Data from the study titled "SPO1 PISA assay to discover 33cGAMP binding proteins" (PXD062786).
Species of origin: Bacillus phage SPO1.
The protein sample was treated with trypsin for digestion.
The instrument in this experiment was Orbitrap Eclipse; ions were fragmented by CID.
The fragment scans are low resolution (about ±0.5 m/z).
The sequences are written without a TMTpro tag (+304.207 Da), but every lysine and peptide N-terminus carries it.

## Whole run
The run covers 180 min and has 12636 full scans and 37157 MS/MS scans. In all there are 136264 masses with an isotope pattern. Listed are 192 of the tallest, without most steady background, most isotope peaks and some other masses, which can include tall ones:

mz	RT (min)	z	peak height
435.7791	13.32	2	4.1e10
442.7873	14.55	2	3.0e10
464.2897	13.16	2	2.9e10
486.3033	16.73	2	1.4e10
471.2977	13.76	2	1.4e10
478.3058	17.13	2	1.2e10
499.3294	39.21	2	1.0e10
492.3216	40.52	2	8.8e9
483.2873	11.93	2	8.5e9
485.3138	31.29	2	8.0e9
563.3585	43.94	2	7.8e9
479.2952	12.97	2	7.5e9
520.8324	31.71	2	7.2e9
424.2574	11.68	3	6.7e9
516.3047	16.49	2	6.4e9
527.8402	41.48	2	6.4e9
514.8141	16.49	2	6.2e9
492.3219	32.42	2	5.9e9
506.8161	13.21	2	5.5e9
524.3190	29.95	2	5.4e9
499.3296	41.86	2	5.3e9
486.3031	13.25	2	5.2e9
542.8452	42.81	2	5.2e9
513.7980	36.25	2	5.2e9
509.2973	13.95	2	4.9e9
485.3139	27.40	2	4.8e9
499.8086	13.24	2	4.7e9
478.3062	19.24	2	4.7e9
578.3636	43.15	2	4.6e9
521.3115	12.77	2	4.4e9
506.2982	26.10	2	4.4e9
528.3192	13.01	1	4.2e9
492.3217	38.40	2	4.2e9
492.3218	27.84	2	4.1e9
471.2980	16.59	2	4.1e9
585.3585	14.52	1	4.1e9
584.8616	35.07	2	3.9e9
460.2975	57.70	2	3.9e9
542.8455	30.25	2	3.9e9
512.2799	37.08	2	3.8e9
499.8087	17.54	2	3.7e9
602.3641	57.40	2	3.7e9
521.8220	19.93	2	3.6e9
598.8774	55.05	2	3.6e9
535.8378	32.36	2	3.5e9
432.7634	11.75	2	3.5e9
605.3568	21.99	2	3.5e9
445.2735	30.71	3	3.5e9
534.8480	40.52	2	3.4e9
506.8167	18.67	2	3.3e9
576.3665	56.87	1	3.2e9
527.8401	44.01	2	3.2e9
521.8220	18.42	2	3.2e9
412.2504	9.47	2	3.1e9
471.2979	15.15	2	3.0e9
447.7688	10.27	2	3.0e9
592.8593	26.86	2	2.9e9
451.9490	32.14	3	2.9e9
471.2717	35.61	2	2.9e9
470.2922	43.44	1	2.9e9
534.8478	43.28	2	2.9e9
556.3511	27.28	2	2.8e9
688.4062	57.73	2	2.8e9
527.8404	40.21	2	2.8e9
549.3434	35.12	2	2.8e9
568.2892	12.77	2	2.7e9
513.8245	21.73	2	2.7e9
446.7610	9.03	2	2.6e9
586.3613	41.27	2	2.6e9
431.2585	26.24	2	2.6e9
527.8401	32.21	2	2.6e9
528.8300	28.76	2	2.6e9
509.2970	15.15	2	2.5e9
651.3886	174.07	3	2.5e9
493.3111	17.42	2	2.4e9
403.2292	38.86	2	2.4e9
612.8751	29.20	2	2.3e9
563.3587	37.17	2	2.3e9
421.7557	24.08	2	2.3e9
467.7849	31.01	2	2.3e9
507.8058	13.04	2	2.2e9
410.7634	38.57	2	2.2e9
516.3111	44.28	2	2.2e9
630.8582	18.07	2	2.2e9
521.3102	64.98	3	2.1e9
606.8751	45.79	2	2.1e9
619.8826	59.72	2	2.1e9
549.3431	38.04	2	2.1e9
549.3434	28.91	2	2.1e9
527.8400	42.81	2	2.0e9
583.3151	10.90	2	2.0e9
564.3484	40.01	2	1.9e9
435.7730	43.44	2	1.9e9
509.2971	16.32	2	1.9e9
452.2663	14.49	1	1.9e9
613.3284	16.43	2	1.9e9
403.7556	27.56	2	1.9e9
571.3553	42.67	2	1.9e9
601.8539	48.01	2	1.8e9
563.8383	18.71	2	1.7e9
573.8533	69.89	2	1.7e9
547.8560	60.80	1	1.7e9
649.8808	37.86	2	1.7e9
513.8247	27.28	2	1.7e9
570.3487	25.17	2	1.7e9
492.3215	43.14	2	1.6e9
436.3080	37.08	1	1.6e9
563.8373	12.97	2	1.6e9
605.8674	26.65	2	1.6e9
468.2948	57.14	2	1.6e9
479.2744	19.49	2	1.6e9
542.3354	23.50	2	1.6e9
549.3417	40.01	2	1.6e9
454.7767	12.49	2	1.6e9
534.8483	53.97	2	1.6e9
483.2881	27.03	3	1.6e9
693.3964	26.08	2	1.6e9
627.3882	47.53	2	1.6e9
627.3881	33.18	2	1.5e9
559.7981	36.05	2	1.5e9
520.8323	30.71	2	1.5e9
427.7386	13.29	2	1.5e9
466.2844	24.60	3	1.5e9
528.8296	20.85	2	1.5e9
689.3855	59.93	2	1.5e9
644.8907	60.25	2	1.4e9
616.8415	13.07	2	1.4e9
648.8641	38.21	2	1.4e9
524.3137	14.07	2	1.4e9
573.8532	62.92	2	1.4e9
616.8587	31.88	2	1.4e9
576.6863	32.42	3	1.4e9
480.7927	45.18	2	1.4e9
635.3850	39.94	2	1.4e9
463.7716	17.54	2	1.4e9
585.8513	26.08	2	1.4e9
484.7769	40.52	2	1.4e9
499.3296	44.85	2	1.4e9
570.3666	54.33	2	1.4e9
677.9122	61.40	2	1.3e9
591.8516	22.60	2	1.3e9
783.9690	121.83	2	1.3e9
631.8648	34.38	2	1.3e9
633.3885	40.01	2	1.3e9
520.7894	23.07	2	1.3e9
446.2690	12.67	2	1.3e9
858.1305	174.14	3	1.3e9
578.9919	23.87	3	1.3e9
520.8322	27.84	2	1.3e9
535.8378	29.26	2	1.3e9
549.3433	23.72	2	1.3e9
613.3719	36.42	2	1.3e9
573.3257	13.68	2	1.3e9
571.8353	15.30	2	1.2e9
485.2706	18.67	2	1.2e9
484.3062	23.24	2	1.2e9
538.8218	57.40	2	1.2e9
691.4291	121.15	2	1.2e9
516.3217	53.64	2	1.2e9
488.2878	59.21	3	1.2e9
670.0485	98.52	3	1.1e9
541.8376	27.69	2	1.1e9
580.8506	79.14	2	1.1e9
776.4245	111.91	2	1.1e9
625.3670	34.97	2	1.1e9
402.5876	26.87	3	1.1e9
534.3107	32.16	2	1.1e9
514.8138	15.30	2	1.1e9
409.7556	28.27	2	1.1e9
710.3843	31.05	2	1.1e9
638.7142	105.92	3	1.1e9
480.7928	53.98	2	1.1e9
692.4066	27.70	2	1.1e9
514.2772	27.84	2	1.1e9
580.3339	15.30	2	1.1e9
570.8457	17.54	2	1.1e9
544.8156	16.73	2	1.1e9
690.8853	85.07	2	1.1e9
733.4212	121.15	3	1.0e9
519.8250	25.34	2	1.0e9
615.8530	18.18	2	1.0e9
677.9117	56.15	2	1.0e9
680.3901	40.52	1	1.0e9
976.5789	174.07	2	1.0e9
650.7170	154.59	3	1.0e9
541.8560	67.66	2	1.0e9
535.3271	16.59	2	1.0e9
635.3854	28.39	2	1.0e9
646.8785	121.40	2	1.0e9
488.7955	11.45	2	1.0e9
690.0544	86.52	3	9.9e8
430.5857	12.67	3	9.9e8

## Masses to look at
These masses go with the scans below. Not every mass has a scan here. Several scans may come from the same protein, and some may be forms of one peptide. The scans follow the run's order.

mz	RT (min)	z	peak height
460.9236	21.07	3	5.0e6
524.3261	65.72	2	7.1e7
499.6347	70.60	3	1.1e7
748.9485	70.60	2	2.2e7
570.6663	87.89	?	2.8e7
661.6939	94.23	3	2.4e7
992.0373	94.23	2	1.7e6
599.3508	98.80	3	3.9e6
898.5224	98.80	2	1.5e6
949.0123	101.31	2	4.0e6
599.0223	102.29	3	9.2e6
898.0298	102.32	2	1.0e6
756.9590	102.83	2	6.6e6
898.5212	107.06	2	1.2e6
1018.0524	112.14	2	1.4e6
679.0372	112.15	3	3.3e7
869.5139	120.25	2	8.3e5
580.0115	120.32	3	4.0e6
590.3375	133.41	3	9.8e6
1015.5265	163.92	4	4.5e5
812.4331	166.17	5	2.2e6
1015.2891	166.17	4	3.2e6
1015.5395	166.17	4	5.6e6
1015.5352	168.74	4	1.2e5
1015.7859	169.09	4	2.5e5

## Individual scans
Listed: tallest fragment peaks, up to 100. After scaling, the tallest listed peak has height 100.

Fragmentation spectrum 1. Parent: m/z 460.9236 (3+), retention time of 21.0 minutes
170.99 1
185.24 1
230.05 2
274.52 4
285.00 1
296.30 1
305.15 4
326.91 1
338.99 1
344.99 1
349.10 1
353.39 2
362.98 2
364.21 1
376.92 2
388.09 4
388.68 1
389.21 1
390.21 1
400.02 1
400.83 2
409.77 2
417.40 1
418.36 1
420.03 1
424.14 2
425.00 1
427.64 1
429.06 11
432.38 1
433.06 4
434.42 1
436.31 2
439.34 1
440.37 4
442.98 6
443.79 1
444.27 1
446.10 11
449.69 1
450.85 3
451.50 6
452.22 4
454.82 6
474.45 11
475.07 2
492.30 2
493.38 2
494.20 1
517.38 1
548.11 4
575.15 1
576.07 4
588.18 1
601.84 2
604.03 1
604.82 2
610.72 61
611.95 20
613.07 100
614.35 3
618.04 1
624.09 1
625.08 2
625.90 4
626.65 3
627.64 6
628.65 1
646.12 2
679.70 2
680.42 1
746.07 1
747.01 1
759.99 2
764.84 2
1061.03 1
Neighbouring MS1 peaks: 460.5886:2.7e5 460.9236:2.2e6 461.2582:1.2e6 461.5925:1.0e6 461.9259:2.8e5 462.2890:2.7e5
Hits: no peptide assigned

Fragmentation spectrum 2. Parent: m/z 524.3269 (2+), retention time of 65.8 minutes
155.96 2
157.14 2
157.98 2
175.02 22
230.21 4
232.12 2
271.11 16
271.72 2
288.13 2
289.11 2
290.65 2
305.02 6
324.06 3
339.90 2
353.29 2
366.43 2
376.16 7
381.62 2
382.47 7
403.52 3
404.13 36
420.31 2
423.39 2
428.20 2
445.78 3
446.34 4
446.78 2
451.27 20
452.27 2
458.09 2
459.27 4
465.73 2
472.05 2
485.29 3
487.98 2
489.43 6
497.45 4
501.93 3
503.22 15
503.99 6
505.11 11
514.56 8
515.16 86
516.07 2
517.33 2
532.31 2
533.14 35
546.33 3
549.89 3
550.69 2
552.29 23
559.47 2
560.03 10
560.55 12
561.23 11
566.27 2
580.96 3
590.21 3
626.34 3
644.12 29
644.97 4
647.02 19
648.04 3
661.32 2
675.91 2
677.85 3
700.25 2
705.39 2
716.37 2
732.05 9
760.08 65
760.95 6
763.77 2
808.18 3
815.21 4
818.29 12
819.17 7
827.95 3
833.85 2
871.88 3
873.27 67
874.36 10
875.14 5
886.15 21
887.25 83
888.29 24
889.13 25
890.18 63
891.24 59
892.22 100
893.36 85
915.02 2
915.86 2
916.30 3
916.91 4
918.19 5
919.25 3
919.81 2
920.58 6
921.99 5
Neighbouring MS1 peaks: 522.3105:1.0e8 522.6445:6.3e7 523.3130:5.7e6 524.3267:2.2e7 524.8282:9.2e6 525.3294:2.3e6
Hits: {"VEGGIIR": 0.95}
Fragment ions: y1 at 175.02; y2-NH3 at 271.11; y2 at 288.13; a1 at 376.16; b1 at 404.13; y4 at 458.09; a2 at 505.11; b2 at 533.14; b3 at 590.21; y6 at 644.12; y6 isotope at 644.97; b4 at 647.02; b4 isotope at 648.04; b5 at 760.08; b5 isotope at 760.95; b6 at 873.27; b6 isotope at 874.36

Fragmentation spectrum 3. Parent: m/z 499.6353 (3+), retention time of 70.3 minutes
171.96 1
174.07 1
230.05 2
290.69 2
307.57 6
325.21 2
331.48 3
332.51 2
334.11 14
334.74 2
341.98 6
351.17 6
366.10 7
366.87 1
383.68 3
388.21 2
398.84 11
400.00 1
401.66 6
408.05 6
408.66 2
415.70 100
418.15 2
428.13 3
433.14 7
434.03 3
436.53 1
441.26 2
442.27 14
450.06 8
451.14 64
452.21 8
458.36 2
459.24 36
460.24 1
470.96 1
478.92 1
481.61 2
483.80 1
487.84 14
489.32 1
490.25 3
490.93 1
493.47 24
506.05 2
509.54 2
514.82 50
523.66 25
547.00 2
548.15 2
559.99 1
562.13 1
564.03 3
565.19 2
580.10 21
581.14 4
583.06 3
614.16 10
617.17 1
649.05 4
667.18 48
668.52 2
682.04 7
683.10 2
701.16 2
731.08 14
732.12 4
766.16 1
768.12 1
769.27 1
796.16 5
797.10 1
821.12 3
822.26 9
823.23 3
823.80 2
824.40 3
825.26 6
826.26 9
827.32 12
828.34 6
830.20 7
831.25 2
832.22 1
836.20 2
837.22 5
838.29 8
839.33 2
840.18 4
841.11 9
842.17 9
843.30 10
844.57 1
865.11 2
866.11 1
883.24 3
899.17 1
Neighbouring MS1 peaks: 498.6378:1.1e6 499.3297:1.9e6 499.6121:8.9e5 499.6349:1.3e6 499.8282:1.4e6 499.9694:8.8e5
Hits: {"LAAGNVSEK": 0.99}
Fragment ions: y3++ at 334.11; b5++ at 366.10; y4++ at 383.68; b6++ at 415.70; b1 at 418.15; y1-H2O at 433.14; y1 at 451.14; y1 isotope at 452.21; b7++ at 459.24; precursor-H2O+++ at 493.47; b8-H2O++ at 514.82; b8++ at 523.66; y2 at 580.10; y2 isotope at 581.14; y3 at 667.18; b5 at 731.08; b5 isotope at 732.12; b6 at 830.20; b6 isotope at 831.25

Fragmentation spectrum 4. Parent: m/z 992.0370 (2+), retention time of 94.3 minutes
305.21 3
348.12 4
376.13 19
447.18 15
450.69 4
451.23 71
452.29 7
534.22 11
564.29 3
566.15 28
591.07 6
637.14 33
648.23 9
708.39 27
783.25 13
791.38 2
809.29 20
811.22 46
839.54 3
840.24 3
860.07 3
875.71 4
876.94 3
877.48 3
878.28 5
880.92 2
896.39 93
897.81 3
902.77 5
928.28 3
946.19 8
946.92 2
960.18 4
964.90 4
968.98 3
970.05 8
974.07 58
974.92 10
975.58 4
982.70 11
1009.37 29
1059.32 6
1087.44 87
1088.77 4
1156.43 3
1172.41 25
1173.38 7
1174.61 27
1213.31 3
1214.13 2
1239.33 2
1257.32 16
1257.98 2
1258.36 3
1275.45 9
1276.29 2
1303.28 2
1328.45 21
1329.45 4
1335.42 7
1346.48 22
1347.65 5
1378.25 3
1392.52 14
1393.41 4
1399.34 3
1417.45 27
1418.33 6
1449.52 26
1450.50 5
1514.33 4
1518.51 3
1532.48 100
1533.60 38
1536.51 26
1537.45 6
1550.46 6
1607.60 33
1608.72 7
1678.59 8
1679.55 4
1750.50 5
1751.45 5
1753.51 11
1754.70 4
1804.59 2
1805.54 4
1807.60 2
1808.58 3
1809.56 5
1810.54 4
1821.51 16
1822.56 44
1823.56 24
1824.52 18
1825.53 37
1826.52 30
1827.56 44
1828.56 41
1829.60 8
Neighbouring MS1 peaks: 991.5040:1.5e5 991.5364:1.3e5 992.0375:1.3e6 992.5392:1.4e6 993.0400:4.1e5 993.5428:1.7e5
Hits: {"AASGGYYISTAADK": 0.99}
Fragment ions: a1 at 348.12; b1 at 376.13; b2 at 447.18; y1 at 451.23; y1 isotope at 452.29; b3 at 534.22; y2 at 566.15; b4 at 591.07; y3 at 637.14; b5 at 648.23; y4 at 708.39; a6 at 783.25; y5-H2O at 791.38; y5 at 809.29; b6 at 811.22; y6-H2O at 878.28; y6 at 896.39; b7 at 974.07; b7 isotope at 974.92; precursor-H2O++ at 982.70; y7 at 1009.37; b8 at 1087.44; b9-H2O at 1156.43; y8 at 1172.41; y8 isotope at 1173.38; b9 at 1174.61; b10-H2O at 1257.32; b10 at 1275.45; b10 isotope at 1276.29; b11-H2O at 1328.45; b11-H2O isotope at 1329.45; y9 at 1335.42; b11 at 1346.48; b11 isotope at 1347.65; y10 at 1392.52; y10 isotope at 1393.41; b12 at 1417.45; b12 isotope at 1418.33; y11 at 1449.52; y11 isotope at 1450.50; y12-H2O at 1518.51; b13 at 1532.48; b13 isotope at 1533.60; y12 at 1536.51; y12 isotope at 1537.45; y13 at 1607.60; y13 isotope at 1608.72

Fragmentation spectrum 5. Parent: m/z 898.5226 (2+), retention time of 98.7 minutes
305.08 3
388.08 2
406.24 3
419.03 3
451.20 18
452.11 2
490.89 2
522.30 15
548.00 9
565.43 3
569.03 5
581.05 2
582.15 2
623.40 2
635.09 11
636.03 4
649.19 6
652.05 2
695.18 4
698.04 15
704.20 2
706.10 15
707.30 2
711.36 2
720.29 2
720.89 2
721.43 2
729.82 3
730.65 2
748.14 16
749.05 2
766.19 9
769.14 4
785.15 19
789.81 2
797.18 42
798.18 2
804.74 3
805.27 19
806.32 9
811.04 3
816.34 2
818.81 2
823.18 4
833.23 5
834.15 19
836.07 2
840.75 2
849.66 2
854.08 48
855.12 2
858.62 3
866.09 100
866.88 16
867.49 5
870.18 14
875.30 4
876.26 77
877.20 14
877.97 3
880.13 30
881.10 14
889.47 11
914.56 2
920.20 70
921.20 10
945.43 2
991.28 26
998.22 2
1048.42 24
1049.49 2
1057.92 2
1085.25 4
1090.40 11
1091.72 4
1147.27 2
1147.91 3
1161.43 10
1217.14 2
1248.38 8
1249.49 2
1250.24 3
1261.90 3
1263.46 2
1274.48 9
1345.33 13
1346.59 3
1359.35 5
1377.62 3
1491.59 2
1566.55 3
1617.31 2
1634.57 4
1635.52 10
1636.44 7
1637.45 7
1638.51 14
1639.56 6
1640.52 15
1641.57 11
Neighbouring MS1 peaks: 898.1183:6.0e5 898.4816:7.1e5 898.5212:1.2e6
Hits: {"NETVGN[Deamidated]AVALAK": 0.90}
Fragment ions: b1 at 419.03; y1 at 451.20; y1 isotope at 452.11; y2 at 522.30; b2 at 548.00; y3 at 635.09; y3 isotope at 636.03; b3 at 649.19; y4 at 706.10; y4 isotope at 707.30; a4 at 720.29; b4 at 748.14; b4 isotope at 749.05; y5 or b5 at 805.27; y6 at 876.26; y6 isotope at 877.20; precursor-H2O++ at 889.47; b6 at 920.20; b6 isotope at 921.20; b7 or y7 at 991.28; y8 at 1048.42; y8 isotope at 1049.49; b8 at 1090.40; b9 at 1161.43; y10 at 1248.38; y10 isotope at 1249.49; b10 at 1274.48; b11 at 1345.33; y11 at 1377.62

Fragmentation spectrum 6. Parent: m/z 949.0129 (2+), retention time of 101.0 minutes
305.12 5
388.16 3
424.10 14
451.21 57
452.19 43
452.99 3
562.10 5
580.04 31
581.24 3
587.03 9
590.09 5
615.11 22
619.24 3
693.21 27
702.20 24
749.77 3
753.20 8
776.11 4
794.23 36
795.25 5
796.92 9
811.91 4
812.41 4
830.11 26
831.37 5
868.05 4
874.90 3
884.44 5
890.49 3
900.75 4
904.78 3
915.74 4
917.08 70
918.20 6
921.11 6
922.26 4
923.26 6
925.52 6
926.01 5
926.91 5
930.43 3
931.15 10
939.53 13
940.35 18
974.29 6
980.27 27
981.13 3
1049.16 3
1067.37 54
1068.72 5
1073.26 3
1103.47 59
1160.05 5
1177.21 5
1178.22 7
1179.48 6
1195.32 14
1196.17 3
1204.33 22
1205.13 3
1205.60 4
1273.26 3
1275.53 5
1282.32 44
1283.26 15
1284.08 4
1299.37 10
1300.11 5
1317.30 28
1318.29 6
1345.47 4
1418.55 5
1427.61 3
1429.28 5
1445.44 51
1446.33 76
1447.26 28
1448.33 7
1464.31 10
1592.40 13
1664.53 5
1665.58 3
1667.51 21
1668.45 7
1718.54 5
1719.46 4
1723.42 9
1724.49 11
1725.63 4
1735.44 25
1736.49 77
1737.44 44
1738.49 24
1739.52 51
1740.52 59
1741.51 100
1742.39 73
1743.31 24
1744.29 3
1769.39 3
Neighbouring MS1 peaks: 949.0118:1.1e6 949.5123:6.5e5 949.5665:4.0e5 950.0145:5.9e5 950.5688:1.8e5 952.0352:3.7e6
Hits: {"FYSQSGETLEK": 0.99}
Fragment ions: a1 at 424.10; y1 at 451.21; y2-H2O at 562.10; y2 at 580.04; a2 at 587.03; b2 at 615.11; y3 at 693.21; b3 at 702.20; y4-H2O at 776.11; y4 at 794.23; y4 isotope at 795.25; b4 at 830.11; b5 at 917.08; b5 isotope at 918.20; y5 at 923.26; precursor-H2O++ at 939.53; b6 at 974.29; y6 at 980.27; y6 isotope at 981.13; y7-H2O at 1049.16; y7 at 1067.37; b7 at 1103.47; y8 at 1195.32; y8 isotope at 1196.17; b8 at 1204.33; b8 isotope at 1205.13; y9 at 1282.32; y9 isotope at 1283.26; b9-H2O at 1299.37; b9 at 1317.30; b9 isotope at 1318.29; y10-H2O at 1427.61; b10-NH3 at 1429.28; y10 at 1445.44; b10 at 1446.33; b10 isotope at 1447.26

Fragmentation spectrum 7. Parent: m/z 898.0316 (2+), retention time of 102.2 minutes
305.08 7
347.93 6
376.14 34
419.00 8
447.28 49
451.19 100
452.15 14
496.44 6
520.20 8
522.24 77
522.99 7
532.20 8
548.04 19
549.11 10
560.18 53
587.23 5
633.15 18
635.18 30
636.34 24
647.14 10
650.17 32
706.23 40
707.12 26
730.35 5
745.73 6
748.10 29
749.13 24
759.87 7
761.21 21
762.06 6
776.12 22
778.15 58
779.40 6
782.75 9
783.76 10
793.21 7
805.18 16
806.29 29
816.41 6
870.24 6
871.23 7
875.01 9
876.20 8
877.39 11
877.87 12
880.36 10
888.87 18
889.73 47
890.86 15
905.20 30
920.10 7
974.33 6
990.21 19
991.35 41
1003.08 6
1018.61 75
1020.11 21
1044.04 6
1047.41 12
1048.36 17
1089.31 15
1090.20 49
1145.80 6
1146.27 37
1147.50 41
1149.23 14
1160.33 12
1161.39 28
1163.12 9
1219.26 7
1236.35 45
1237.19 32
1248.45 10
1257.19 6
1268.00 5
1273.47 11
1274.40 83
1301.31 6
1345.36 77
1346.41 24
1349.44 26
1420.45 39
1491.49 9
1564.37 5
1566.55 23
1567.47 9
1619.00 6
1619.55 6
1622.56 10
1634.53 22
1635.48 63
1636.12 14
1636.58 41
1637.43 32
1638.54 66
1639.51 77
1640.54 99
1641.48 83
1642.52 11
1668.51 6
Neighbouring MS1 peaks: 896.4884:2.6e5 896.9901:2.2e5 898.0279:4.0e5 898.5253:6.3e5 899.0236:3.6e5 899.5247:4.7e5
Relative to scan 5, the neutral mass is about 0.98 Da lighter. Shared peaks include that scan's b1, b2, b4, y1, y2, y3 and y4.
Hits: {"NETVGNAVALAK": 0.99}
Fragment ions: b1 at 419.00; y1 at 451.19; y1 isotope at 452.15; a2 at 520.20; y2 at 522.24; b2 at 548.04; y3 at 635.18; y4 at 706.23; b4-H2O at 730.35; b4 at 748.10; b5 or y5 at 805.18; precursor-H2O++ at 888.87; precursor-NH3++ at 889.73; b7 or y7 at 990.21; y8 at 1047.41; b8 at 1089.31; y9 at 1146.27; b9 at 1160.33; b10 at 1273.47

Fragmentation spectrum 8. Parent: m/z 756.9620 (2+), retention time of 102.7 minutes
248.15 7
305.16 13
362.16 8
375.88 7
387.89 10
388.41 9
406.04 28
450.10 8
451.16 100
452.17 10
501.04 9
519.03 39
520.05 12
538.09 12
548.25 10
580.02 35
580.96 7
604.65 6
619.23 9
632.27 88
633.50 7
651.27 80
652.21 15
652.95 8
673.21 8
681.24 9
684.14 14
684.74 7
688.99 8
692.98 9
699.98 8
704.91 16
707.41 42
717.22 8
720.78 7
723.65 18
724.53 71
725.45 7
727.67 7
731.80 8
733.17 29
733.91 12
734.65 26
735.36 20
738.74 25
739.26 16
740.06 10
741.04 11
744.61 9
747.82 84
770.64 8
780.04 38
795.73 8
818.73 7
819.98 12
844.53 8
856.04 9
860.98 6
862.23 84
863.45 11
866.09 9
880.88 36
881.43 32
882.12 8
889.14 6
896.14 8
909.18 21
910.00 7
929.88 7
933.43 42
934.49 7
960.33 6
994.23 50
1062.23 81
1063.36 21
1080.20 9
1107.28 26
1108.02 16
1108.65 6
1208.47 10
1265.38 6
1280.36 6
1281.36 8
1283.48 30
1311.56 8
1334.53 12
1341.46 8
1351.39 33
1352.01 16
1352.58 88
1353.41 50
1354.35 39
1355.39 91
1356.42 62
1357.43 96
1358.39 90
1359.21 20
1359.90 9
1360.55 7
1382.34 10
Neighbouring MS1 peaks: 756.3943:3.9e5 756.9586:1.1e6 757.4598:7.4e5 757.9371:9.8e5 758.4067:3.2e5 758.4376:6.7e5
Hits: {"TLLTEAEK": 0.99}
Fragment ions: b1 at 406.04; y1 at 451.16; y1 isotope at 452.17; b2-H2O at 501.04; b2 at 519.03; b2 isotope at 520.05; y2 at 580.02; y2 isotope at 580.96; b3 at 632.27; y3 at 651.27; y3 isotope at 652.21; b4 at 733.17; precursor-H2O++ at 747.82; y4 at 780.04; b5 at 862.23; y5 at 881.43; b6 at 933.43; b6 isotope at 934.49; y6 at 994.23; b7 at 1062.23; b7 isotope at 1063.36; y7 at 1107.28

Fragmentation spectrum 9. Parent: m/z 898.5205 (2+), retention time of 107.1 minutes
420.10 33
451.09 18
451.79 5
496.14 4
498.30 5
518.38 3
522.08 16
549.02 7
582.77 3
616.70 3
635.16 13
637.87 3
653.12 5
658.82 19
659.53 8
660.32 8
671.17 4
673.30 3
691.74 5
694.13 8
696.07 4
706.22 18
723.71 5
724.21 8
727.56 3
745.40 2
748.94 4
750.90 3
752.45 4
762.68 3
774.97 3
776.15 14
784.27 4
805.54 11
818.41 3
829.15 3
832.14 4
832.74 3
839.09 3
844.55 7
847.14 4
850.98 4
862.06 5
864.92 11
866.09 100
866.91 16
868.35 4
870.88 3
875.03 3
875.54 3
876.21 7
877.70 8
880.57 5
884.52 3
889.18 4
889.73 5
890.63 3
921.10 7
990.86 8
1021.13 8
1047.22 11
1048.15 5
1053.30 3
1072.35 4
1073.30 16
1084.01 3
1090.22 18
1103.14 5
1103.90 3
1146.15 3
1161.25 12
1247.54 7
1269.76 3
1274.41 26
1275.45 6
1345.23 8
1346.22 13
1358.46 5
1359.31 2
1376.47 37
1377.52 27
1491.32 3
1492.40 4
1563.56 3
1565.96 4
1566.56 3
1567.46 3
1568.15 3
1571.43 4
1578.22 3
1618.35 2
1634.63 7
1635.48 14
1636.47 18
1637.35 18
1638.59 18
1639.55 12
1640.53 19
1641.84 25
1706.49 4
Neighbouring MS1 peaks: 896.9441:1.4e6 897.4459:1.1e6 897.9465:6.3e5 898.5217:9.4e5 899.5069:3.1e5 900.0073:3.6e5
Same precursor as scan 5, but 8 min later. A modification may sit on another residue here, which would move the fragments between the two sites. The peaks in common include scan 5's b8, b9, b10, y1, y2, y3, y4 and y6.
Hits: {"N[Deamidated]ETVGNAVALAK": 0.99}
Fragment ions: b1 at 420.10; y1 at 451.09; y2 at 522.08; b2 at 549.02; y3 at 635.16; y4 at 706.22; y5 at 805.54; y6 at 876.21; y8 at 1047.22; y8 isotope at 1048.15; b8-H2O at 1072.35; b8-NH3 at 1073.30; b8 at 1090.22; b9 at 1161.25; y10 at 1247.54; b10 at 1274.41; b10 isotope at 1275.45; y11-H2O at 1358.46; y11-H2O isotope at 1359.31; y11 at 1376.47; y11 isotope at 1377.52

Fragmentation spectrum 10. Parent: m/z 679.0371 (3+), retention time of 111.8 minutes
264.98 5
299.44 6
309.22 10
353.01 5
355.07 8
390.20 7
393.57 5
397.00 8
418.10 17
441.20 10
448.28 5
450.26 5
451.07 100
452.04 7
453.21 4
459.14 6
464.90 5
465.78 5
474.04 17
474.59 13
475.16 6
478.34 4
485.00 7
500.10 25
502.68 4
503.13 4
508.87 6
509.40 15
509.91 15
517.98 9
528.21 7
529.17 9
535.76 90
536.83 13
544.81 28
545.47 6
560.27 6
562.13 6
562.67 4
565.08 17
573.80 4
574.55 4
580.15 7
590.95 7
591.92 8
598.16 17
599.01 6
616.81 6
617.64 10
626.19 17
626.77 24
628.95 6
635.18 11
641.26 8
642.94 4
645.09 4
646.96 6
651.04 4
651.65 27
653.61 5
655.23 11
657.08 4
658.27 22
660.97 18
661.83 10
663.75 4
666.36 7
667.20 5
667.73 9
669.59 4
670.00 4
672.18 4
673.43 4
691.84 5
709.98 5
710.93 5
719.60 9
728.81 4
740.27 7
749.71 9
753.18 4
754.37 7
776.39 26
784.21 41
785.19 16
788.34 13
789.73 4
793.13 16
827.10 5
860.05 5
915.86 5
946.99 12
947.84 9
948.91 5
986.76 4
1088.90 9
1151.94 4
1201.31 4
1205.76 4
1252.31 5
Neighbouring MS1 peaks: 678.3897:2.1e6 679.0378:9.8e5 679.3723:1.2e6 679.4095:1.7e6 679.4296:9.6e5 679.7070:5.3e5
Hits: {"GEALIQTAYGEM[Oxidation]K": 0.99}
Fragment ions: y1 at 451.07; y1 isotope at 452.04; y5++ or b2-NH3 at 474.04; b7-H2O++ at 500.10; y6++ at 509.91; b8-H2O++ at 535.76; b8++ at 544.81; y7++ at 560.27; b3 at 562.13; y2-H2O at 580.15; y2 at 598.16; y2 isotope at 599.01; b9++ at 626.77; b10++ at 655.23; b11++ at 719.60; y4 at 784.21; y4 isotope at 785.19; b5 at 788.34; b12++ at 793.13

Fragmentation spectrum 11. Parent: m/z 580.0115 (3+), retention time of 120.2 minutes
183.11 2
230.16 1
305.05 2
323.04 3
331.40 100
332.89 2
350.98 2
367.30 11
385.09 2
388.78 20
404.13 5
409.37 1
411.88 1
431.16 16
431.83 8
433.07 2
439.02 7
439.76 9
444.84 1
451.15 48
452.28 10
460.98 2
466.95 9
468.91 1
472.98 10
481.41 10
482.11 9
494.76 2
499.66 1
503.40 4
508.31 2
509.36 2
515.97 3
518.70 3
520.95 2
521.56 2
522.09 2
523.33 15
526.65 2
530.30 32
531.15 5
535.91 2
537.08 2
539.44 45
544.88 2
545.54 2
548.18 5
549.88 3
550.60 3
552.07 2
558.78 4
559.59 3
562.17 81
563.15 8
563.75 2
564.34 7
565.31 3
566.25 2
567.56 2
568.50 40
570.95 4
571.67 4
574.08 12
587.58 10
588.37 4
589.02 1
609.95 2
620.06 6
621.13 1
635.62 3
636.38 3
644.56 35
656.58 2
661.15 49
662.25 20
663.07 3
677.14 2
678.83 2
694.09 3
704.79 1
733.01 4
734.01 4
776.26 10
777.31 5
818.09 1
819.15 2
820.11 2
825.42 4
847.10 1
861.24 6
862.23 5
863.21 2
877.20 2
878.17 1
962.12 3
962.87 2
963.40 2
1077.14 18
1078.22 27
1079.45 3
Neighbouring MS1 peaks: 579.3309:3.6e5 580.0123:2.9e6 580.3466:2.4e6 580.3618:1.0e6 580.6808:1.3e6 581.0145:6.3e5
Hits: {"VTDLQTDPLK": 0.99}
Fragment ions: y3++ at 331.40; b4++ at 367.30; y4++ at 388.78; b1 at 404.13; b5++ at 431.16; y5++ at 439.02; y1 at 451.15; y1 isotope at 452.28; b6++ at 481.41; b7-H2O++ at 530.30; b7++ at 539.44; precursor-H2O+++ at 574.08; b8++ at 587.58; b3 at 620.06; b3 isotope at 621.13; b9++ at 644.56; y3 at 661.15; y3 isotope at 662.25; y4 at 776.26; y4 isotope at 777.31; b5 at 861.24; y5 at 877.20; y5 isotope at 878.17; b7 at 1077.14

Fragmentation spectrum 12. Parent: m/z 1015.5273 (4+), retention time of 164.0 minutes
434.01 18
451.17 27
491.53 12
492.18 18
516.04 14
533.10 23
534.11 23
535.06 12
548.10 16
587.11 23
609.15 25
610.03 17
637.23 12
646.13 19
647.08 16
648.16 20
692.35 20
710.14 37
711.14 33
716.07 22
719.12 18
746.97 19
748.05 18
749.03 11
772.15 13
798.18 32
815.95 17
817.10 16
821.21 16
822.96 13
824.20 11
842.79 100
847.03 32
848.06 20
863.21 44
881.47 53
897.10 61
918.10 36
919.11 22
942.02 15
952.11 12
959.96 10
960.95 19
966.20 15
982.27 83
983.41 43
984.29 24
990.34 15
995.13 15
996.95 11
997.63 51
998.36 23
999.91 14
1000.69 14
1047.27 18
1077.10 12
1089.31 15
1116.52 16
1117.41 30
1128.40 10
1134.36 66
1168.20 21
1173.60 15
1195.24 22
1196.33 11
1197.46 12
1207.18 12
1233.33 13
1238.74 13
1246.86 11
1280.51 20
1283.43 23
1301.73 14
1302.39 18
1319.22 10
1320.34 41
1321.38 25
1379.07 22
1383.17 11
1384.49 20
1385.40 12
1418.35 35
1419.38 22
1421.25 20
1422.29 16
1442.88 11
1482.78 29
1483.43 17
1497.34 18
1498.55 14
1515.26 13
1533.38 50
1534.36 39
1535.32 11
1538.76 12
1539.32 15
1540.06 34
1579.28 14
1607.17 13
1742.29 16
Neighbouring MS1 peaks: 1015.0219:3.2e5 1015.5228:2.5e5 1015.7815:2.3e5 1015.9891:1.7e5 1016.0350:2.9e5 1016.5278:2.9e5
Hits: {"TELAQLETLDNGKPINETTN[Deamidated]GDIPLAIEHM[Oxidation]R": 0.40, "TELAQLETLDN[Deamidated]GKPINETTNGDIPLAIEHM[Oxidation]R": 0.30, "TELAQLETLDNGKPIN[Deamidated]ETTNGDIPLAIEHM[Oxidation]R": 0.05}
The peaks do not settle the modification site.
Fragment ions, taking the likeliest candidate: y9++ at 548.10; b3 at 648.16; b4 at 719.12; y6 at 772.15; y20+++ at 842.79; b5 at 847.03; b5 isotope at 848.06; y8 at 982.27; y8 isotope at 983.41; b7 at 1089.31; b15++ at 1116.52; b16++ at 1173.60; b10 at 1418.35; b10 isotope at 1419.38; b22++ at 1482.78; y13 at 1483.43; b23++ at 1539.32

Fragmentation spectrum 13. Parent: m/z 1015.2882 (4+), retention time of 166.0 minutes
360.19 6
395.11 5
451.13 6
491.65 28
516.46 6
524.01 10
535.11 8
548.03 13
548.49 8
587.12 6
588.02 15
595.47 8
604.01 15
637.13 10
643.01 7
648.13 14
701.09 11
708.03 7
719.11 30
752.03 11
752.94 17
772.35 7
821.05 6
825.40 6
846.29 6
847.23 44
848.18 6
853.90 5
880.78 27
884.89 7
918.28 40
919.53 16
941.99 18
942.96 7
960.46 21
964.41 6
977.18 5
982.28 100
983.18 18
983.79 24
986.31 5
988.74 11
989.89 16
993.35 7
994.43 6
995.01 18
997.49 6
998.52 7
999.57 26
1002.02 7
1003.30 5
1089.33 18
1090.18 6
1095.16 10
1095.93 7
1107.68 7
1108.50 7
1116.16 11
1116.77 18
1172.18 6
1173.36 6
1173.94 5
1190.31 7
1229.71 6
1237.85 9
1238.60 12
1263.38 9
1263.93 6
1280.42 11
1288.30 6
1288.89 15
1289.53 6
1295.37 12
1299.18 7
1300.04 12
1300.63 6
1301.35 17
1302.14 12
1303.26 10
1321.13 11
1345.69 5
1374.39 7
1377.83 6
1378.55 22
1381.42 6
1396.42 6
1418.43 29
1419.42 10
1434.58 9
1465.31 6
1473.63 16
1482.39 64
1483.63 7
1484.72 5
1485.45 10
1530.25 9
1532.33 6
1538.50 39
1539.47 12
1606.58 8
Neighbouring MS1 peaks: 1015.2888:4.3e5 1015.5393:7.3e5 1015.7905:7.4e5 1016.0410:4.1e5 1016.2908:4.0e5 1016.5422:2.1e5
Hits: {"TELAQLETLDNGKPINETTNGDIPLAIEHM[Oxidation]R": 0.98}
Fragment ions: y8++ at 491.65; b2 at 535.11; y9++ at 548.03; y4 at 588.02; b3 at 648.13; y5 at 701.09; b4 at 719.11; b5 at 847.23; b5 isotope at 848.18; y21+++ at 880.78; b6 at 960.46; y8 at 982.28; y8 isotope at 983.18; b7 at 1089.33; b7 isotope at 1090.18; y9 at 1095.16; b15++ at 1116.77; b8 at 1190.31; b17++ at 1237.85; y20++ at 1263.38; b18++ at 1288.89; b30+++ at 1295.37; y22++ at 1378.55; y12 at 1381.42; b10 at 1418.43; b10 isotope at 1419.42; y23++ at 1434.58; y13 at 1482.39; y24++ at 1485.45; b23++ at 1538.50; y26++ at 1606.58

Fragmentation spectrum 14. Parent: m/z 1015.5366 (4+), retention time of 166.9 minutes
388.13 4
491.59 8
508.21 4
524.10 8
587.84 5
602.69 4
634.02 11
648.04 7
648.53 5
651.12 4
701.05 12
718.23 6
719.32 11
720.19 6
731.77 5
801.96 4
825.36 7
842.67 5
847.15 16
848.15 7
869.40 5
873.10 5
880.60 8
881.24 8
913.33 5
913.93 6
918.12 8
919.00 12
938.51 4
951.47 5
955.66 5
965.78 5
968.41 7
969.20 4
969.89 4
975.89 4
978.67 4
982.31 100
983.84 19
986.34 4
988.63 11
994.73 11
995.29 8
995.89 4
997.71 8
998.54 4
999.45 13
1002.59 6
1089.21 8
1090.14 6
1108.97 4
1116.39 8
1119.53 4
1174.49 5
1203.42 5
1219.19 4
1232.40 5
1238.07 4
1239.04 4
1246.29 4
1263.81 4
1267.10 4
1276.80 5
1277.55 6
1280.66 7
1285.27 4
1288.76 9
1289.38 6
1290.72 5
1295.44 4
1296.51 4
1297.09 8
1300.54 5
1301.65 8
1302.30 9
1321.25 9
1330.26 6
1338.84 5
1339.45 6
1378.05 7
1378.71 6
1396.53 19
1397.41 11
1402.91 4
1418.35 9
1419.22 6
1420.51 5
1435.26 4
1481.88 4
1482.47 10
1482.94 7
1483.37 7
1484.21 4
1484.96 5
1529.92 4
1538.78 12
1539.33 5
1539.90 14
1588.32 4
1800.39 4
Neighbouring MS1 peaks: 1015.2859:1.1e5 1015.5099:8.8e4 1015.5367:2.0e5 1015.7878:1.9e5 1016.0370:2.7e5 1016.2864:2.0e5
Hits: {"TELAQLETLDNGKPINETTN[Deamidated]GDIPLAIEHM[Oxidation]R": 0.40, "TELAQLETLDNGKPINETTNGDIPLAIEHM[Oxidation]R isolated at M+1": 0.30, "TELAQLETLDN[Deamidated]GKPINETTNGDIPLAIEHM[Oxidation]R": 0.20}
Fragment ions, taking the likeliest candidate: y8++ at 491.59; y4 at 587.84; y11++ at 634.02; b3 at 648.04; y5 at 701.05; b4 at 719.32; b4 isotope at 720.19; b5 at 847.15; b5 isotope at 848.15; y8 at 982.31; b7 at 1089.21; b7 isotope at 1090.14; b15++ at 1116.39; b17++ at 1238.07; b18++ at 1288.76; y21++ at 1321.25; b20++ at 1396.53; b10 at 1418.35; b10 isotope at 1419.22; b22++ at 1482.47

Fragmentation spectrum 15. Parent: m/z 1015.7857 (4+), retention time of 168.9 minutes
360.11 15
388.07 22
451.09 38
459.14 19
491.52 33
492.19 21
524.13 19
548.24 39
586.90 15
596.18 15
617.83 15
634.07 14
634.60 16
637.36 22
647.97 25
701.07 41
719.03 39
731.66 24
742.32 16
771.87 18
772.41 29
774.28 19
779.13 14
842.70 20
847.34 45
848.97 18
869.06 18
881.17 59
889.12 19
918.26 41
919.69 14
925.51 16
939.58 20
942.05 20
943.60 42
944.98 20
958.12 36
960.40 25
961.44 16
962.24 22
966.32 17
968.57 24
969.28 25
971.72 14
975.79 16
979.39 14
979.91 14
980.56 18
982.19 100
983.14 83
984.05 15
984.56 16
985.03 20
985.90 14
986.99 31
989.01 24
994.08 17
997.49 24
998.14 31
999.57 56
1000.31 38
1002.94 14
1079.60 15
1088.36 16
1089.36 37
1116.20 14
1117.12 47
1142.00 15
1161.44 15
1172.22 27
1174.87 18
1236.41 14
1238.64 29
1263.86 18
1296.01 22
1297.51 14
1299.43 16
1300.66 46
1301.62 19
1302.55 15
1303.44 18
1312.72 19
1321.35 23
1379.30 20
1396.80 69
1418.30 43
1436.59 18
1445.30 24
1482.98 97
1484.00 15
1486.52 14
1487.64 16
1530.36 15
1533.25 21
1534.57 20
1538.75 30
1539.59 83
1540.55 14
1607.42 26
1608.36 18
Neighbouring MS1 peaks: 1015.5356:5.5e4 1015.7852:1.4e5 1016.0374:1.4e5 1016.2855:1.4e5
Hits: {"TELAQLETLDN[Deamidated]GKPINETTNGDIPLAIEHM[Oxidation]R isolated at M+1": 0.45, "TELAQLETLDNGKPINETTN[Deamidated]GDIPLAIEHM[Oxidation]R isolated at M+1": 0.40}
Fragment ions, taking the likeliest candidate: y3 at 459.14; y8++ at 491.52; y9++ at 548.24; b3 at 647.97; y5 at 701.07; b4 at 719.03; b5 at 847.34; y21+++ at 881.17; b6 at 960.40; b6 isotope at 961.44; y8 at 982.19; b7 at 1089.36; b15++ at 1117.12; b17++ at 1238.64; b9 at 1303.44; y21++ at 1321.35; b20++ at 1396.80; b10 at 1418.30; b22++ at 1482.98; b23++ at 1539.59

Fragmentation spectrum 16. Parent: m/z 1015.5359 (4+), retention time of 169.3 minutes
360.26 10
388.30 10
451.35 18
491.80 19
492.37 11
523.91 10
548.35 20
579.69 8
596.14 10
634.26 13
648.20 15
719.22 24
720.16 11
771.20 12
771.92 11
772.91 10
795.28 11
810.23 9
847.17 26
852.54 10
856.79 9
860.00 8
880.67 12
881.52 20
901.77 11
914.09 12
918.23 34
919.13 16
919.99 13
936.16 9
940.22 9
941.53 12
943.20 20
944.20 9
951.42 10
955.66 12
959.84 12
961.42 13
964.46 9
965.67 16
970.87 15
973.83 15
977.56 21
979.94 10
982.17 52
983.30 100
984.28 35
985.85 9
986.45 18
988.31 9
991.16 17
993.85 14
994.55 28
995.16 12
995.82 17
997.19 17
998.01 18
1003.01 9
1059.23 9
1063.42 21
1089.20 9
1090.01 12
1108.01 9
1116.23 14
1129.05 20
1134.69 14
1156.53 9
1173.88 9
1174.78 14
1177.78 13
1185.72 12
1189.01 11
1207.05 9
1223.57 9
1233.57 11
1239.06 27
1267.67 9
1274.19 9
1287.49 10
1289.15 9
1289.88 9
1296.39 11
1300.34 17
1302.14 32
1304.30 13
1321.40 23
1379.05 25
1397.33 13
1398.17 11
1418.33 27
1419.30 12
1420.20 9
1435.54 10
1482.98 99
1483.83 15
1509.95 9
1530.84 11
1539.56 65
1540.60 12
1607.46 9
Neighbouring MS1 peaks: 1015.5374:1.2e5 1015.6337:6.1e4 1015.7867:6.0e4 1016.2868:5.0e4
Against scan 13, the neutral mass is about 0.99 Da heavier. The peaks in common include that scan's b3, b4, b5 and y8.
Hits: {"TELAQLETLDNGKPINETTN[Deamidated]GDIPLAIEHM[Oxidation]R": 0.70, "TELAQLETLDN[Deamidated]GKPINETTNGDIPLAIEHM[Oxidation]R": 0.15, "TELAQLETLDNGKPIN[Deamidated]ETTNGDIPLAIEHM[Oxidation]R": 0.10}
The peaks do not settle the modification site.
Fragment ions, taking the likeliest candidate: y11++ at 634.26; b3 at 648.20; b4 at 719.22; b4 isotope at 720.16; y6 at 771.92; b5 at 847.17; y16++ at 914.09; y17++ at 970.87; y8 at 982.17; b22++ at 1482.98; b23++ at 1539.56

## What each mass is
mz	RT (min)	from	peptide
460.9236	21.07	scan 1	unknown
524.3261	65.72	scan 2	VEGGIIR
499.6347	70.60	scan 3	LAAGNVSEK
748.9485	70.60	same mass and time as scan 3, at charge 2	LAAGNVSEK
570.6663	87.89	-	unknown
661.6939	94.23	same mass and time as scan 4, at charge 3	AASGGYYISTAADK
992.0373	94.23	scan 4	AASGGYYISTAADK
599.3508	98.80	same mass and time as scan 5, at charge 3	NETVGN[Deamidated]AVALAK
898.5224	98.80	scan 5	NETVGN[Deamidated]AVALAK
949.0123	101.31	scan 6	FYSQSGETLEK
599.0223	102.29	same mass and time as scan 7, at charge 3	NETVGNAVALAK
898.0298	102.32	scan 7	NETVGNAVALAK
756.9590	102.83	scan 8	TLLTEAEK
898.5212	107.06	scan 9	N[Deamidated]ETVGNAVALAK
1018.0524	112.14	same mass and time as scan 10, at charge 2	GEALIQTAYGEM[Oxidation]K
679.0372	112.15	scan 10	GEALIQTAYGEM[Oxidation]K
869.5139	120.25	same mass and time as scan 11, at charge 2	VTDLQTDPLK
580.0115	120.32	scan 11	VTDLQTDPLK
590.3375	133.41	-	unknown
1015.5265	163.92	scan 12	TELAQLETLDNGKPINETTN[Deamidated]GDIPLAIEHM[Oxidation]R (only a guess)
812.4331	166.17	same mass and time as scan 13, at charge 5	TELAQLETLDNGKPINETTNGDIPLAIEHM[Oxidation]R
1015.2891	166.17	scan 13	TELAQLETLDNGKPINETTNGDIPLAIEHM[Oxidation]R
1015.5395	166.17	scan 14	TELAQLETLDNGKPINETTN[Deamidated]GDIPLAIEHM[Oxidation]R (modification uncertain)
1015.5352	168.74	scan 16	TELAQLETLDNGKPINETTN[Deamidated]GDIPLAIEHM[Oxidation]R (site uncertain)
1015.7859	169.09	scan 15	TELAQLETLDN[Deamidated]GKPINETTNGDIPLAIEHM[Oxidation]R isolated at M+1 (uncertain)